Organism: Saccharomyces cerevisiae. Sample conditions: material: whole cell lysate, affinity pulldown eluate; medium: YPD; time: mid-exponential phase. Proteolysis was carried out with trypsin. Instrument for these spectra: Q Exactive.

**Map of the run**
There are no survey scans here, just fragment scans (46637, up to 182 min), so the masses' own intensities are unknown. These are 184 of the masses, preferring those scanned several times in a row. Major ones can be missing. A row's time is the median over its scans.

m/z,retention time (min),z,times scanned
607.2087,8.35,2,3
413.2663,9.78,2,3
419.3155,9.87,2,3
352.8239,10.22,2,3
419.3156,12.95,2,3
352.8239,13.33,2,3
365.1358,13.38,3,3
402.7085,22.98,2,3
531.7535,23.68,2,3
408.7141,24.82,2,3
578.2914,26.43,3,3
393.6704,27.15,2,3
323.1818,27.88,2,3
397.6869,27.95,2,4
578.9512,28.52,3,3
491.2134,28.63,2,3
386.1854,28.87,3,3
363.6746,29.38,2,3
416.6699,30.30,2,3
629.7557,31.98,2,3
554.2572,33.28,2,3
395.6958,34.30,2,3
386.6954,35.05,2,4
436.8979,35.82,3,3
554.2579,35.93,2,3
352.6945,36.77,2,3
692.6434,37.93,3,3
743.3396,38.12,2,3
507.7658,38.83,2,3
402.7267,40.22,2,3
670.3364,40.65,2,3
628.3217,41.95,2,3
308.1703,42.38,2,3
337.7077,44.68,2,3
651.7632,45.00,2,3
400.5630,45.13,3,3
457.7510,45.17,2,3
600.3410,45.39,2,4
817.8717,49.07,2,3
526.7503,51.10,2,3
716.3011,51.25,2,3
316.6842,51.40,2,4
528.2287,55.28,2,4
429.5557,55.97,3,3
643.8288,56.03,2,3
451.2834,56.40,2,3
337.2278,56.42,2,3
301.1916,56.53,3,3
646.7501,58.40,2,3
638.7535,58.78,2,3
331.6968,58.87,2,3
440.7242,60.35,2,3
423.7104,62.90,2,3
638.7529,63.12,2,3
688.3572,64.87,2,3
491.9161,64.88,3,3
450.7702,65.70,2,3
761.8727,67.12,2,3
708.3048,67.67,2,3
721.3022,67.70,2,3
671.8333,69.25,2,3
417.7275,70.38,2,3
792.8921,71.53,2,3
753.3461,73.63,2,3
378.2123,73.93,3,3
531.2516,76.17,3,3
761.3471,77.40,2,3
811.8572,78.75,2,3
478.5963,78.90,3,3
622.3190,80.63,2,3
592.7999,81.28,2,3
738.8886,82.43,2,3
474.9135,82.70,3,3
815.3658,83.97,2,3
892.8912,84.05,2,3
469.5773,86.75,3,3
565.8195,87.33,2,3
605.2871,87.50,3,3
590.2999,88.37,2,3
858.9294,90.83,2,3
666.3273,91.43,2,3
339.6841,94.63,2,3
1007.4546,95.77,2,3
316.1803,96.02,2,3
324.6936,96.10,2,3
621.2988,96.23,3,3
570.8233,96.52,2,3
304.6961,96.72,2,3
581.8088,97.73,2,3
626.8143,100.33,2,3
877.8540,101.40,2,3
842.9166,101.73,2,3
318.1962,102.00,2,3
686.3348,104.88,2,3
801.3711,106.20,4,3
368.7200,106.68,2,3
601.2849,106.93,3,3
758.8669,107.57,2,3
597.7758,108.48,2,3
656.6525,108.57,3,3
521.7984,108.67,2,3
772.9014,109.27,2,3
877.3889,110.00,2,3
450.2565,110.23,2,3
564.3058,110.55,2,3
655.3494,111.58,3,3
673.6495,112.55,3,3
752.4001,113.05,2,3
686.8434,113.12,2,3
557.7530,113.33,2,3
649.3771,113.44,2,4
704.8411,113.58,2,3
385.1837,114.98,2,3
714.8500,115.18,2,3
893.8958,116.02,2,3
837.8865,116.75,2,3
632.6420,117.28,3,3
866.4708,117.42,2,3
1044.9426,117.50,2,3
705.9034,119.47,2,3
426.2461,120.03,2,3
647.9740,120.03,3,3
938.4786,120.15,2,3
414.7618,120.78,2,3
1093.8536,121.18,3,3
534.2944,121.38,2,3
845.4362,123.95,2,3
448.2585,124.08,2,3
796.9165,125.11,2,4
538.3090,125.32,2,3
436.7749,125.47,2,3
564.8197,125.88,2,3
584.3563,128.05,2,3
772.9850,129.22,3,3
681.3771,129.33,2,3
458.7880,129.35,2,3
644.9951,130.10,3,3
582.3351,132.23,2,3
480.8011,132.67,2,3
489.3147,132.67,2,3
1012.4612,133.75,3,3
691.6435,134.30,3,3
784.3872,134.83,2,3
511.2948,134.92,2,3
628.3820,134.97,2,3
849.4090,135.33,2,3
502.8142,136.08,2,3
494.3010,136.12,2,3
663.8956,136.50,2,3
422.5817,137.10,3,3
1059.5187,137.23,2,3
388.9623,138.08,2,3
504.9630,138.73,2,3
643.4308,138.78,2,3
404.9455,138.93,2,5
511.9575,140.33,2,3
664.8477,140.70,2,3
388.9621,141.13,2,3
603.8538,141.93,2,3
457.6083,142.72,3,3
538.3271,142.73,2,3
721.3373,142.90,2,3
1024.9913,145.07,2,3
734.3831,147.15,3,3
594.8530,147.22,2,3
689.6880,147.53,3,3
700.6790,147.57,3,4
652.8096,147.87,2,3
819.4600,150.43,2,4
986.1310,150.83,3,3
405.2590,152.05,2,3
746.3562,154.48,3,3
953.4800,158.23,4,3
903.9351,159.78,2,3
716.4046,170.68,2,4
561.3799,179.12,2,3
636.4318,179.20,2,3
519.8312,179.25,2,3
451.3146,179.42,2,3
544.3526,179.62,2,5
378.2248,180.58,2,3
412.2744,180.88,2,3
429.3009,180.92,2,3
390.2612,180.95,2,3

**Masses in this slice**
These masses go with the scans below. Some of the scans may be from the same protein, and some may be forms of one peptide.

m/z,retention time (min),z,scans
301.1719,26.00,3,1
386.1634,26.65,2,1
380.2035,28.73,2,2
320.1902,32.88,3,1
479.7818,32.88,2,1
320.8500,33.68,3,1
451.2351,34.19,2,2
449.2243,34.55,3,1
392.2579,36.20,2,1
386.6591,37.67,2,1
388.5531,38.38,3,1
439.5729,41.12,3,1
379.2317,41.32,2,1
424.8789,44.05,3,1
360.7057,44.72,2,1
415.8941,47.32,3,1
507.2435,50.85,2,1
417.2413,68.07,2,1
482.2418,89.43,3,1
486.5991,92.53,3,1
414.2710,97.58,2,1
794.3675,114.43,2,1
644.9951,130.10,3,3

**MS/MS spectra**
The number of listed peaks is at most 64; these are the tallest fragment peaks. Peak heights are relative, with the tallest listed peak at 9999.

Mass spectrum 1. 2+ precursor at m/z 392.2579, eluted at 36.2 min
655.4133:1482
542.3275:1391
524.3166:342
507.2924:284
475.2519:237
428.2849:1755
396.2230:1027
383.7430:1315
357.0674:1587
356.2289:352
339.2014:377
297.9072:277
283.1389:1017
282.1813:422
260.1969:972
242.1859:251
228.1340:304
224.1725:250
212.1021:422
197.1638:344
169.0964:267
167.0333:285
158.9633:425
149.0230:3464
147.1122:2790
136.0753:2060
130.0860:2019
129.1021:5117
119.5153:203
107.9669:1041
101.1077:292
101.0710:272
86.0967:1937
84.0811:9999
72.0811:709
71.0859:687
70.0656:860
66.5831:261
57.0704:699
Peptide: KLNPALK
Conf.: 99%
Fragment ions: 84.0811 Imm-K-NH3; 129.1021 y1-H2O; 147.1122 y1; 130.0860 y1-NH3; 86.0967 Imm-L/I; 428.2849 y4; 655.4133 y6; 542.3275 y5; 383.7430 precursor-NH3(2+); 396.2230 internal LNPA; 283.1389 internal NPA; 260.1969 y2; 70.0656 Imm-P; 282.1813 internal PAL; 339.2014 b3-NH3; 356.2289 b3; 524.3166 b5; 101.1077 a1; 507.2924 b5-NH3; 242.1859 b2; 224.1725 b2-H2O

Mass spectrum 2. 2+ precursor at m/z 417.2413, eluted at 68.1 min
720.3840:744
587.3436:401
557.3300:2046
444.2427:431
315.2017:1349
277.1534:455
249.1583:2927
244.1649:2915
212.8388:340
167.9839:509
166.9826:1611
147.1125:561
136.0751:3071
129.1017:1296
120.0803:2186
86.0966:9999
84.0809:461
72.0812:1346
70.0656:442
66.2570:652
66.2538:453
Peptide: IYIEAPK
Conf.: 99%
Fragment ions: 86.0966 Imm-L/I; 136.0751 Imm-Y; 249.1583 a2; 244.1649 y2; 557.3300 y5; 315.2017 y3; 129.1017 y1-H2O; 720.3840 y6; 147.1125 y1; 84.0809 Imm-K-NH3; 277.1534 b2; 70.0656 Imm-P; 444.2427 y4

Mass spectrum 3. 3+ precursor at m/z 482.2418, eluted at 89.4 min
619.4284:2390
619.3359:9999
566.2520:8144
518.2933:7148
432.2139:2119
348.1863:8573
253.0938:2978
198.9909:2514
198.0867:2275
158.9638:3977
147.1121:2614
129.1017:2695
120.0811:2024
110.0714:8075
Peptide: HDVVDM[Oxidation]ITGIGGSK
Conf.: 90%
Fragment ions: 619.3359 y7; 348.1863 y4; 566.2520 b5; 110.0714 Imm-H; 518.2933 y6; 253.0938 b2; 129.1017 y1-H2O; 147.1121 y1

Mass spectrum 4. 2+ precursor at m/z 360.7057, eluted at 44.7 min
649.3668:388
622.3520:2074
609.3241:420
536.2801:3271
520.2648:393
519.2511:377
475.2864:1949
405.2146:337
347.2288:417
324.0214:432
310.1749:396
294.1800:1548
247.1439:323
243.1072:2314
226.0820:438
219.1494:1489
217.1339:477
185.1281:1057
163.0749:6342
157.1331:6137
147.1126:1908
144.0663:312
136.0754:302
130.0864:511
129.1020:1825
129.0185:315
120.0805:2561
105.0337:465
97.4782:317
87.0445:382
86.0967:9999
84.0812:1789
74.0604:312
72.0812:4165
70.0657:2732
Peptide: unknown

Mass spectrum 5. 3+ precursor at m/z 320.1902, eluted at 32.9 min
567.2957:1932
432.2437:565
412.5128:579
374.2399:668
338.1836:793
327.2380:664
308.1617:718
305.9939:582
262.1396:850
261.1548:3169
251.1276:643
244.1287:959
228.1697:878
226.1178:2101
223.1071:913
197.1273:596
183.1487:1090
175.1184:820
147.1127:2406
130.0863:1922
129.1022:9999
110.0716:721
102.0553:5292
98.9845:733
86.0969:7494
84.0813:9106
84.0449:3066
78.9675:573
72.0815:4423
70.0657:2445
Peptide: KVVEEINK
Conf.: 99%
Fragment ions: 129.1022 y1-H2O; 84.0813 Imm-K-NH3; 86.0969 Imm-L/I; 102.0553 Imm-E; 72.0815 Imm-V; 261.1548 y2; 84.0449 Imm-E-H2O; 147.1127 y1; 130.0863 y1-NH3; 244.1287 y2-NH3; 228.1697 b2; 374.2399 y3; 327.2380 b3

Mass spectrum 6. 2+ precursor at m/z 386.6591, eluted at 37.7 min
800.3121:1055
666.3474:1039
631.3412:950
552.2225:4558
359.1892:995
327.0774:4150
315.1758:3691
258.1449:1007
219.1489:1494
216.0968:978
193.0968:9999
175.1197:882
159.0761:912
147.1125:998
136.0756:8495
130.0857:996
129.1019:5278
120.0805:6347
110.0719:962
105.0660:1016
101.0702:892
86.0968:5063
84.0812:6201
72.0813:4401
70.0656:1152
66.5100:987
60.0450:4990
Peptide: no confident match

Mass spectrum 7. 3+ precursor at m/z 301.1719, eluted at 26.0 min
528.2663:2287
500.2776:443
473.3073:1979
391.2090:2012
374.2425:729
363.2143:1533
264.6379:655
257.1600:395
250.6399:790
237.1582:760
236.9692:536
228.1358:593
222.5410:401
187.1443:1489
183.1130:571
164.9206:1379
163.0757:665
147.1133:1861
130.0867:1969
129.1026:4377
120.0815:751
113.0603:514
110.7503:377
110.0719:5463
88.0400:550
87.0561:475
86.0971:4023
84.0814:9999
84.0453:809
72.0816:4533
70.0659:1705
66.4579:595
Peptide: RSFHVQK
Conf.: 80%
Fragment ions: 84.0814 Imm-K-NH3; 110.0719 Imm-H; 72.0816 Imm-V; 129.1026 y1-H2O; 528.2663 b4; 391.2090 b3; 130.0867 y1-NH3; 147.1133 y1; 363.2143 a3; 84.0453 Imm-Q-NH3; 120.0815 Imm-F; 374.2425 y3; 264.6379 b4(2+); 500.2776 a4; 257.1600 y2-H2O

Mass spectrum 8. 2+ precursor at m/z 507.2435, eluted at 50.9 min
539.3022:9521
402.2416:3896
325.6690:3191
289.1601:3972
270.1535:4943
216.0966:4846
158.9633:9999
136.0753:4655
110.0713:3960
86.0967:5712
Peptide: [Gln->pyro-Glu]-QYAEHLNR
Conf.: 90%
Fragment ions: 539.3022 y4; 86.0967 Imm-L/I; 270.1535 y4(2+); 136.0753 Imm-Y; 289.1601 y2; 110.0713 Imm-H; 402.2416 y3; 325.6690 y5-H2O(2+)

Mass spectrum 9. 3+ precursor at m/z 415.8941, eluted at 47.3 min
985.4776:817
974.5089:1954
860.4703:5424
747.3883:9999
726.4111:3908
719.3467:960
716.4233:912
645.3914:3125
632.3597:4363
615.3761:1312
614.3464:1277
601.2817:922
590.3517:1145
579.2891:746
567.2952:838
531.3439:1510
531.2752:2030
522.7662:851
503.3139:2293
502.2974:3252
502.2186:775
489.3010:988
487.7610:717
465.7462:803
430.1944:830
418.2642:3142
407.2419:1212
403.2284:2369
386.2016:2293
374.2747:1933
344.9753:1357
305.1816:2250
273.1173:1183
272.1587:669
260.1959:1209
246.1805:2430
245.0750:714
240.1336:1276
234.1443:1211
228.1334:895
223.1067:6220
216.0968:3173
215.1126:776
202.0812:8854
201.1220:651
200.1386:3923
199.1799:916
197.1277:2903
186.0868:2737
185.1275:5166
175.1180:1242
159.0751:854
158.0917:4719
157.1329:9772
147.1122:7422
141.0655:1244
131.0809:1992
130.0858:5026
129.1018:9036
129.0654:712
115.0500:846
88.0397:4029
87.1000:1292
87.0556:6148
Peptide: LASNLDEEKVK
Conf.: 99%
Fragment ions: 747.3883 y6; 157.1329 a2; 129.1018 y1-H2O; 147.1122 y1; 87.0556 Imm-N; 860.4703 y7; 185.1275 b2; 130.0858 y1-NH3; 632.3597 y5; 88.0397 Imm-D; 246.1805 y2; 386.2016 b4; 503.3139 y4; 531.2752 y9(2+); 974.5089 y8; 374.2747 y3; 614.3464 y5-H2O; 273.1173 internal ASN; 522.7662 y9-NH3(2+); 430.1944 internal SNLD; 487.7610 y8(2+); 272.1587 b3

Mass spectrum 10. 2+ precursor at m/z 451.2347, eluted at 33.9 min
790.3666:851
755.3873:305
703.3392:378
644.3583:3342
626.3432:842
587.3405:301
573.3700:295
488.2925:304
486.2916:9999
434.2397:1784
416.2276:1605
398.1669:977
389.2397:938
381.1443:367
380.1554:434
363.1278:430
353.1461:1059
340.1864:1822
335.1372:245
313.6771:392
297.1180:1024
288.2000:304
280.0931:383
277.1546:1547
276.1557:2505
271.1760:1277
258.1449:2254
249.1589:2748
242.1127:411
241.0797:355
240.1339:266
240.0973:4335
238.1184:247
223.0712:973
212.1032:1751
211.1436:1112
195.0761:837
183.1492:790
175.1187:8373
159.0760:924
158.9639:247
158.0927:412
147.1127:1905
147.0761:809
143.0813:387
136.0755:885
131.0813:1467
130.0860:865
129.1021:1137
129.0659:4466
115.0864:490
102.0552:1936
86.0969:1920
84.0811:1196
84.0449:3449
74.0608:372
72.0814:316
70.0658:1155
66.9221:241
Peptide: EQGTPLEK
Conf.: 99%
Fragment ions: 486.2916 y4; 240.0973 b2-H2O; 84.0449 Imm-E-H2O; 644.3583 y6; 276.1557 y2; 258.1449 y2-H2O; 102.0552 a1; 86.0969 Imm-L/I; 147.1127 y1; 340.1864 internal PLE; 131.0813 internal GT-CO; 84.0811 Imm-K-NH3; 70.0658 Imm-P; 129.1021 y1-H2O; 211.1436 internal PL; 297.1180 b3-H2O; 398.1669 b4-H2O; 389.2397 y3; 159.0760 internal GT; 130.0860 y1-NH3; 183.1492 internal PL-CO; 313.6771 y6-H2O(2+); 74.0608 Imm-T; 241.0797 b2-NH3; 755.3873 y7-NH3; 587.3405 y5

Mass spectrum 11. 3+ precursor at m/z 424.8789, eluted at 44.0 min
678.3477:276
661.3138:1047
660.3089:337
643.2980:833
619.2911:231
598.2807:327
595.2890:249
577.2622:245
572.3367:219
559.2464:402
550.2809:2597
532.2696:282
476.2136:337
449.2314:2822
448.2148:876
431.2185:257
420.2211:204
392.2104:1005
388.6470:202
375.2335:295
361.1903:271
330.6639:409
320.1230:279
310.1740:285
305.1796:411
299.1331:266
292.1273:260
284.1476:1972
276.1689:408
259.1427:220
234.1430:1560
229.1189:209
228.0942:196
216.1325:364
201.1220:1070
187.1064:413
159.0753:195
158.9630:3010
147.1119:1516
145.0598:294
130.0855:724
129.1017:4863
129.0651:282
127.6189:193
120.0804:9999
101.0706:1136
Peptide: unidentified

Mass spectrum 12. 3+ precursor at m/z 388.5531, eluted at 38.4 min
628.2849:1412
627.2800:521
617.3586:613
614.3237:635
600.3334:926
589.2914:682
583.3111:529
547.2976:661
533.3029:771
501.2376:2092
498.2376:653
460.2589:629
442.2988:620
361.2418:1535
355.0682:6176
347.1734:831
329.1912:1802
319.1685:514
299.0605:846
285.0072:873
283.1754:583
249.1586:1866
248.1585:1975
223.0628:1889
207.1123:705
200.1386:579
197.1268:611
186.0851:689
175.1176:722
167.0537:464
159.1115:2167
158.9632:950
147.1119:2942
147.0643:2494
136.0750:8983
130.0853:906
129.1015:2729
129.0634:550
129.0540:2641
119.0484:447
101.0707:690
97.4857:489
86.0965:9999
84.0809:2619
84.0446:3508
Peptide: KAM[Oxidation]LSQQITK
Conf.: 99%
Fragment ions: 86.0965 Imm-L/I; 84.0446 Imm-Q-NH3; 147.1119 y1; 129.1015 y1-H2O; 84.0809 Imm-K-NH3; 248.1585 y2; 361.2418 y3; 600.3334 y5-NH3; 130.0853 y1-NH3; 347.1734 b3; 101.0707 Imm-Q; 547.2976 b5; 460.2589 b4; 617.3586 y5; 283.1754 b3-CH4SO; 200.1386 b2

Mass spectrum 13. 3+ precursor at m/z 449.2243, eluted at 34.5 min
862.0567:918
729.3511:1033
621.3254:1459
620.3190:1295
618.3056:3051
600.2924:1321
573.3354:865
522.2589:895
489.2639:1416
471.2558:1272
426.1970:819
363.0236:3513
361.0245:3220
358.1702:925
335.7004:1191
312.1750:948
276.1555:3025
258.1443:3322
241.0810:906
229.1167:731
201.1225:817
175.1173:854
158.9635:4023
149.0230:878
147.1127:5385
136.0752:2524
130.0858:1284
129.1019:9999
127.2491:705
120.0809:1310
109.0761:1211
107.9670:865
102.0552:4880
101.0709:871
Peptide: NKDLEQENVEK
Conf.: 99%
Fragment ions: 129.1019 y1-H2O; 147.1127 y1; 102.0552 Imm-E; 258.1443 y2-H2O; 618.3056 y5; 276.1555 y2; 489.2639 y4; 600.2924 b5; 130.0858 y1-NH3; 471.2558 b4; 729.3511 y6-NH3; 358.1702 b3; 101.0709 Imm-Q

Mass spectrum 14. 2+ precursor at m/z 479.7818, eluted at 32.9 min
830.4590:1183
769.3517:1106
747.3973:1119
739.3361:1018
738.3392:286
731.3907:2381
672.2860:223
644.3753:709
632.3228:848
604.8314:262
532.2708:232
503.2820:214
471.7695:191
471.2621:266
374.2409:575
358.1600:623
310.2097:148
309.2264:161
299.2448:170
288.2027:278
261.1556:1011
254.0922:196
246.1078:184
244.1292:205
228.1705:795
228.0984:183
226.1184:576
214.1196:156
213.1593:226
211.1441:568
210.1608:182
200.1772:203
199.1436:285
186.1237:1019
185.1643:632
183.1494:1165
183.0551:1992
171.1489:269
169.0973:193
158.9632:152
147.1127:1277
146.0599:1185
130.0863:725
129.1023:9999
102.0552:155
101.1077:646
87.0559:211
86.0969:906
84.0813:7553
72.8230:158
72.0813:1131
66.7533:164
The same neutral mass as scan 5, at another charge and at about the same time. The peaks in common include scan 5's b2, y1, y2 and y3.
Peptide: KVVEEINK
Conf.: 99%
Fragment ions: 129.1023 y1-H2O; 84.0813 Imm-K-NH3; 731.3907 y6; 147.1127 y1; 830.4590 y7; 72.0813 Imm-V; 261.1556 y2; 86.0969 Imm-L/I; 632.3228 y5; 228.1705 b2; 130.0863 y1-NH3; 101.1077 a1; 358.1600 internal VEE; 374.2409 y3; 211.1441 b2-NH3; 503.2820 y4; 87.0559 Imm-N; 244.1292 y2-NH3; 200.1772 a2; 210.1608 b2-H2O; 299.2448 a3; 309.2264 b3-H2O; 102.0552 Imm-E; 310.2097 b3-NH3

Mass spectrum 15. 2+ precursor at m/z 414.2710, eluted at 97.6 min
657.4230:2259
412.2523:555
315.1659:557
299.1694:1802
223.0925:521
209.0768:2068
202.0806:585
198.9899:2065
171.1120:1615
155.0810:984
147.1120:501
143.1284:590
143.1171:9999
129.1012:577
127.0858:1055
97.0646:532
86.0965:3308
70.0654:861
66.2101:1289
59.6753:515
Peptide: unassigned

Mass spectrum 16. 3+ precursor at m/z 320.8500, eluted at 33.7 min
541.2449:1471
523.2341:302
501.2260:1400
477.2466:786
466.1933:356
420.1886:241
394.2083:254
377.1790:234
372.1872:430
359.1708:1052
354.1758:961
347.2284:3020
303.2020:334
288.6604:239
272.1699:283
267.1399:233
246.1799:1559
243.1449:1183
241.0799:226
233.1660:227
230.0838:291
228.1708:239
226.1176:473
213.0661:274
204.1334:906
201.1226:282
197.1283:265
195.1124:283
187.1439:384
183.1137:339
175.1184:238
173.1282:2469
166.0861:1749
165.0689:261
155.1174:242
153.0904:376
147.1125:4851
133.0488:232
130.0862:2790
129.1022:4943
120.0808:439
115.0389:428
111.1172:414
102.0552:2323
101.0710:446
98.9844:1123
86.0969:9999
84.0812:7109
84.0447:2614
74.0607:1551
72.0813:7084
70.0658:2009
Peptide: KNEELTVK
Conf.: 99%
Fragment ions: 86.0969 Imm-L/I; 84.0812 Imm-K-NH3; 72.0813 Imm-V; 129.1022 y1-H2O; 147.1125 y1; 347.2284 y3; 130.0862 y1-NH3; 84.0447 Imm-E-H2O; 173.1282 internal TV-CO; 102.0552 Imm-E; 246.1799 y2; 74.0607 y1(2+); 501.2260 b4; 243.1449 b2; 354.1758 b3-H2O; 226.1176 b2-NH3; 372.1872 b3; 183.1137 internal TV-H2O; 201.1226 internal TV; 228.1708 y2-H2O

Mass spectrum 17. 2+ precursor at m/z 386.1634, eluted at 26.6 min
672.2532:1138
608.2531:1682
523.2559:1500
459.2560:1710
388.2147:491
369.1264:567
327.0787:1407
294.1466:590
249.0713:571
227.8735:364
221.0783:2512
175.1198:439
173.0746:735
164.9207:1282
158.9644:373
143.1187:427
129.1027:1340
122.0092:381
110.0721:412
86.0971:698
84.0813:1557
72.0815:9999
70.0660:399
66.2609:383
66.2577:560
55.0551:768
Peptide: VC[Methylthio]ASAM[Oxidation]K
Conf.: 95%
Fragment ions: 72.0815 Imm-V; 221.0783 a2; 459.2560 y5-CH4SO; 608.2531 y6-CH4SO; 84.0813 Imm-K-NH3; 523.2559 y5; 129.1027 y1-H2O; 672.2532 y6; 294.1466 y2; 249.0713 b2

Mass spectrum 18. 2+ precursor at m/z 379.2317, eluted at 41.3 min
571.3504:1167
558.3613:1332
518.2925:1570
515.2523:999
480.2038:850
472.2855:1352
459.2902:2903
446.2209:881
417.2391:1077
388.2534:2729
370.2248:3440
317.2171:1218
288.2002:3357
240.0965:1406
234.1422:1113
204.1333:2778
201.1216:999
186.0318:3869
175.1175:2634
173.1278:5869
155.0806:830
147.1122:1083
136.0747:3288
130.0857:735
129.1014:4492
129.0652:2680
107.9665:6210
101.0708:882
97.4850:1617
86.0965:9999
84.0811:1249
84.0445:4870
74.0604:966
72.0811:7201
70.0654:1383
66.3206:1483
Peptide: QAVAALGK
Conf.: 99%
Fragment ions: 86.0965 Imm-L/I; 72.0811 Imm-V; 84.0445 Imm-Q-NH3; 129.1014 y1-H2O; 370.2248 precursor-H2O(2+); 459.2902 y5; 204.1333 y2; 388.2534 y4; 558.3613 y6; 84.0811 Imm-K-NH3; 317.2171 y3; 147.1122 y1; 101.0708 a1; 130.0857 y1-NH3

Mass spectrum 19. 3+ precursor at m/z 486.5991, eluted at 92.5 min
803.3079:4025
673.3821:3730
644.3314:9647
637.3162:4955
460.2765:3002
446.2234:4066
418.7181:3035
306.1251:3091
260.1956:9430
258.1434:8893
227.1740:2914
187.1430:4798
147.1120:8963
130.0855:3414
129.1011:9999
Peptide: KTESPLENVAELK
Conf.: 90%
Fragment ions: 129.1011 y1-H2O; 260.1956 y2; 147.1120 y1; 446.2234 b4; 673.3821 y6; 130.0855 y1-NH3; 460.2765 y4

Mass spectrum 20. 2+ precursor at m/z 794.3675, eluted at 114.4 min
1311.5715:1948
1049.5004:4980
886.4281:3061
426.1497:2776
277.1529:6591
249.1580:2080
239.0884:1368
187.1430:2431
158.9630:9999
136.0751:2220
Peptide: IYC[Methylthio]IYGVNNPTER
Conf.: 90%
Fragment ions: 277.1529 b2; 1049.5004 y9; 886.4281 y8; 426.1497 b3; 136.0751 Imm-Y; 249.1580 a2; 1311.5715 y11

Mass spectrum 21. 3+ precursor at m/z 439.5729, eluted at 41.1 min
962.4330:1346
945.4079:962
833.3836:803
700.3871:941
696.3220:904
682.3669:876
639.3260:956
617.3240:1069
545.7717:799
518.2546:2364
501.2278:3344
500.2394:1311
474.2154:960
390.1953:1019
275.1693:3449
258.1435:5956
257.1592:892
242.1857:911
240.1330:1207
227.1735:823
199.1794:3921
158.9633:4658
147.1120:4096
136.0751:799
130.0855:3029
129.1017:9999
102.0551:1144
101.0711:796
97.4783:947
Peptide: LLKESEVQDQK
Conf.: 99%
Fragment ions: 129.1017 y1-H2O; 258.1435 y2-NH3; 147.1120 y1; 199.1794 a2; 275.1693 y2; 501.2278 y4-NH3; 130.0855 y1-NH3; 518.2546 y4; 962.4330 y8; 500.2394 y4-H2O; 102.0551 Imm-E; 617.3240 y5; 390.1953 y3; 945.4079 y8-NH3; 474.2154 internal KESE; 700.3871 b6; 242.1857 internal LK; 257.1592 y2-H2O; 682.3669 b6-H2O; 227.1735 b2; 833.3836 y7; 545.7717 y9(2+); 101.0711 Imm-Q

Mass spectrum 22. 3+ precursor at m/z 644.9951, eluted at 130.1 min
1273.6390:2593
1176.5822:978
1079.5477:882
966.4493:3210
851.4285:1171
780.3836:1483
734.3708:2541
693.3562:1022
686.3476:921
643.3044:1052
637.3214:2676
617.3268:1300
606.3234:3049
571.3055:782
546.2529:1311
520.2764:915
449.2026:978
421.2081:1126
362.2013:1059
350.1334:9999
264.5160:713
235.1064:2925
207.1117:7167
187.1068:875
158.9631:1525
Peptide: DDIIWLPLDFETNGKR selected as M+1
Conf.: 85%
Fragment ions: 966.4493 y8; 851.4285 y7; 643.3044 b5; 1176.5822 y10; 686.3476 y6-H2O; 1079.5477 y9

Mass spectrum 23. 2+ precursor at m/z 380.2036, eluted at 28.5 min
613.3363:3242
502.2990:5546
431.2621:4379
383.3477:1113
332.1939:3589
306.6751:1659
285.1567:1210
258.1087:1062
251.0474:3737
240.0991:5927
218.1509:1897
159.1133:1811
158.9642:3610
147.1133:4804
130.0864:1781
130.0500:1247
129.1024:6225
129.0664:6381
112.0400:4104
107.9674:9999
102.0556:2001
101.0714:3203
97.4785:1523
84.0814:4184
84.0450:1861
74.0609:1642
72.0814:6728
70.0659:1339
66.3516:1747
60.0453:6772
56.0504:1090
Peptide: [Acetyl]-SQAVNAK
Conf.: 99%
Fragment ions: 60.0453 Imm-S; 72.0814 Imm-V; 129.1024 y1-H2O; 240.0991 b2-H2O; 502.2990 y5; 147.1133 y1; 431.2621 y4; 84.0814 Imm-K-NH3; 332.1939 y3; 613.3363 y6-NH3; 101.0714 Imm-Q; 102.0556 a1; 218.1509 y2; 84.0450 Imm-Q-NH3; 130.0864 y1-NH3; 130.0500 b1; 285.1567 internal AVN; 258.1087 b2

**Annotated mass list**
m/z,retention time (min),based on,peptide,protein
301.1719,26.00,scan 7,RSFHVQK (uncertain),"RPL37A (or a close relative), if the peptide is right"
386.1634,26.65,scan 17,VC[Methylthio]ASAM[Oxidation]K,ERG10
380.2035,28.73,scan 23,[Acetyl]-SQAVNAK,RPS15
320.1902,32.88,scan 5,KVVEEINK,SCP160
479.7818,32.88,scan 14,KVVEEINK,SCP160
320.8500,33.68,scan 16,KNEELTVK,TPM1
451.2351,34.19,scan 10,EQGTPLEK,ADK1
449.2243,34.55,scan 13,NKDLEQENVEK,TPM1
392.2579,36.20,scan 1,KLNPALK,DEF1
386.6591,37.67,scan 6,no label,-
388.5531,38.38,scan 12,KAM[Oxidation]LSQQITK,VMA4
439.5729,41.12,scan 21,LLKESEVQDQK,PHO12 (or a close relative)
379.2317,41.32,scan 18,QAVAALGK,HAM1
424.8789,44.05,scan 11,no label,-
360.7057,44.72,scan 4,no label,-
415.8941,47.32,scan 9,LASNLDEEKVK,SCP160
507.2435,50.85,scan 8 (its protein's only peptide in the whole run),[Gln->pyro-Glu]-QYAEHLNR,BOS1 (rests on one peptide)
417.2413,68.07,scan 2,IYIEAPK,SPT5
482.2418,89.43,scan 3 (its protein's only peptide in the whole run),HDVVDM[Oxidation]ITGIGGSK,GCV2 (rests on one peptide)
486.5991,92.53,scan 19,KTESPLENVAELK,DEF1
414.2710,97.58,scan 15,no label,-
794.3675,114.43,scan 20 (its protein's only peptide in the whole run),IYC[Methylthio]IYGVNNPTER,LRO1 (rests on one peptide)
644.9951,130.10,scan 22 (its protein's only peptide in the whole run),DDIIWLPLDFETNGKR selected as M+1,HEH2 (rests on one peptide)

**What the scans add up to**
- Scans 1 and 19: 2 peptides of RNA polymerase II degradation factor 1 (DEF1, P35732). These scans cover residues 17-23 and 257-269 of its 738 residues.
- Scans 5, 9 and 14: 2 peptides of Protein SCP160 (SCP160, P06105). These scans cover residues 323-333 and 924-931 of its 1222 residues.
- Scans 13 and 16: 2 peptides of Tropomyosin-1 (TPM1, P17536). These scans cover residues 29-39 and 174-181 of its 199 residues.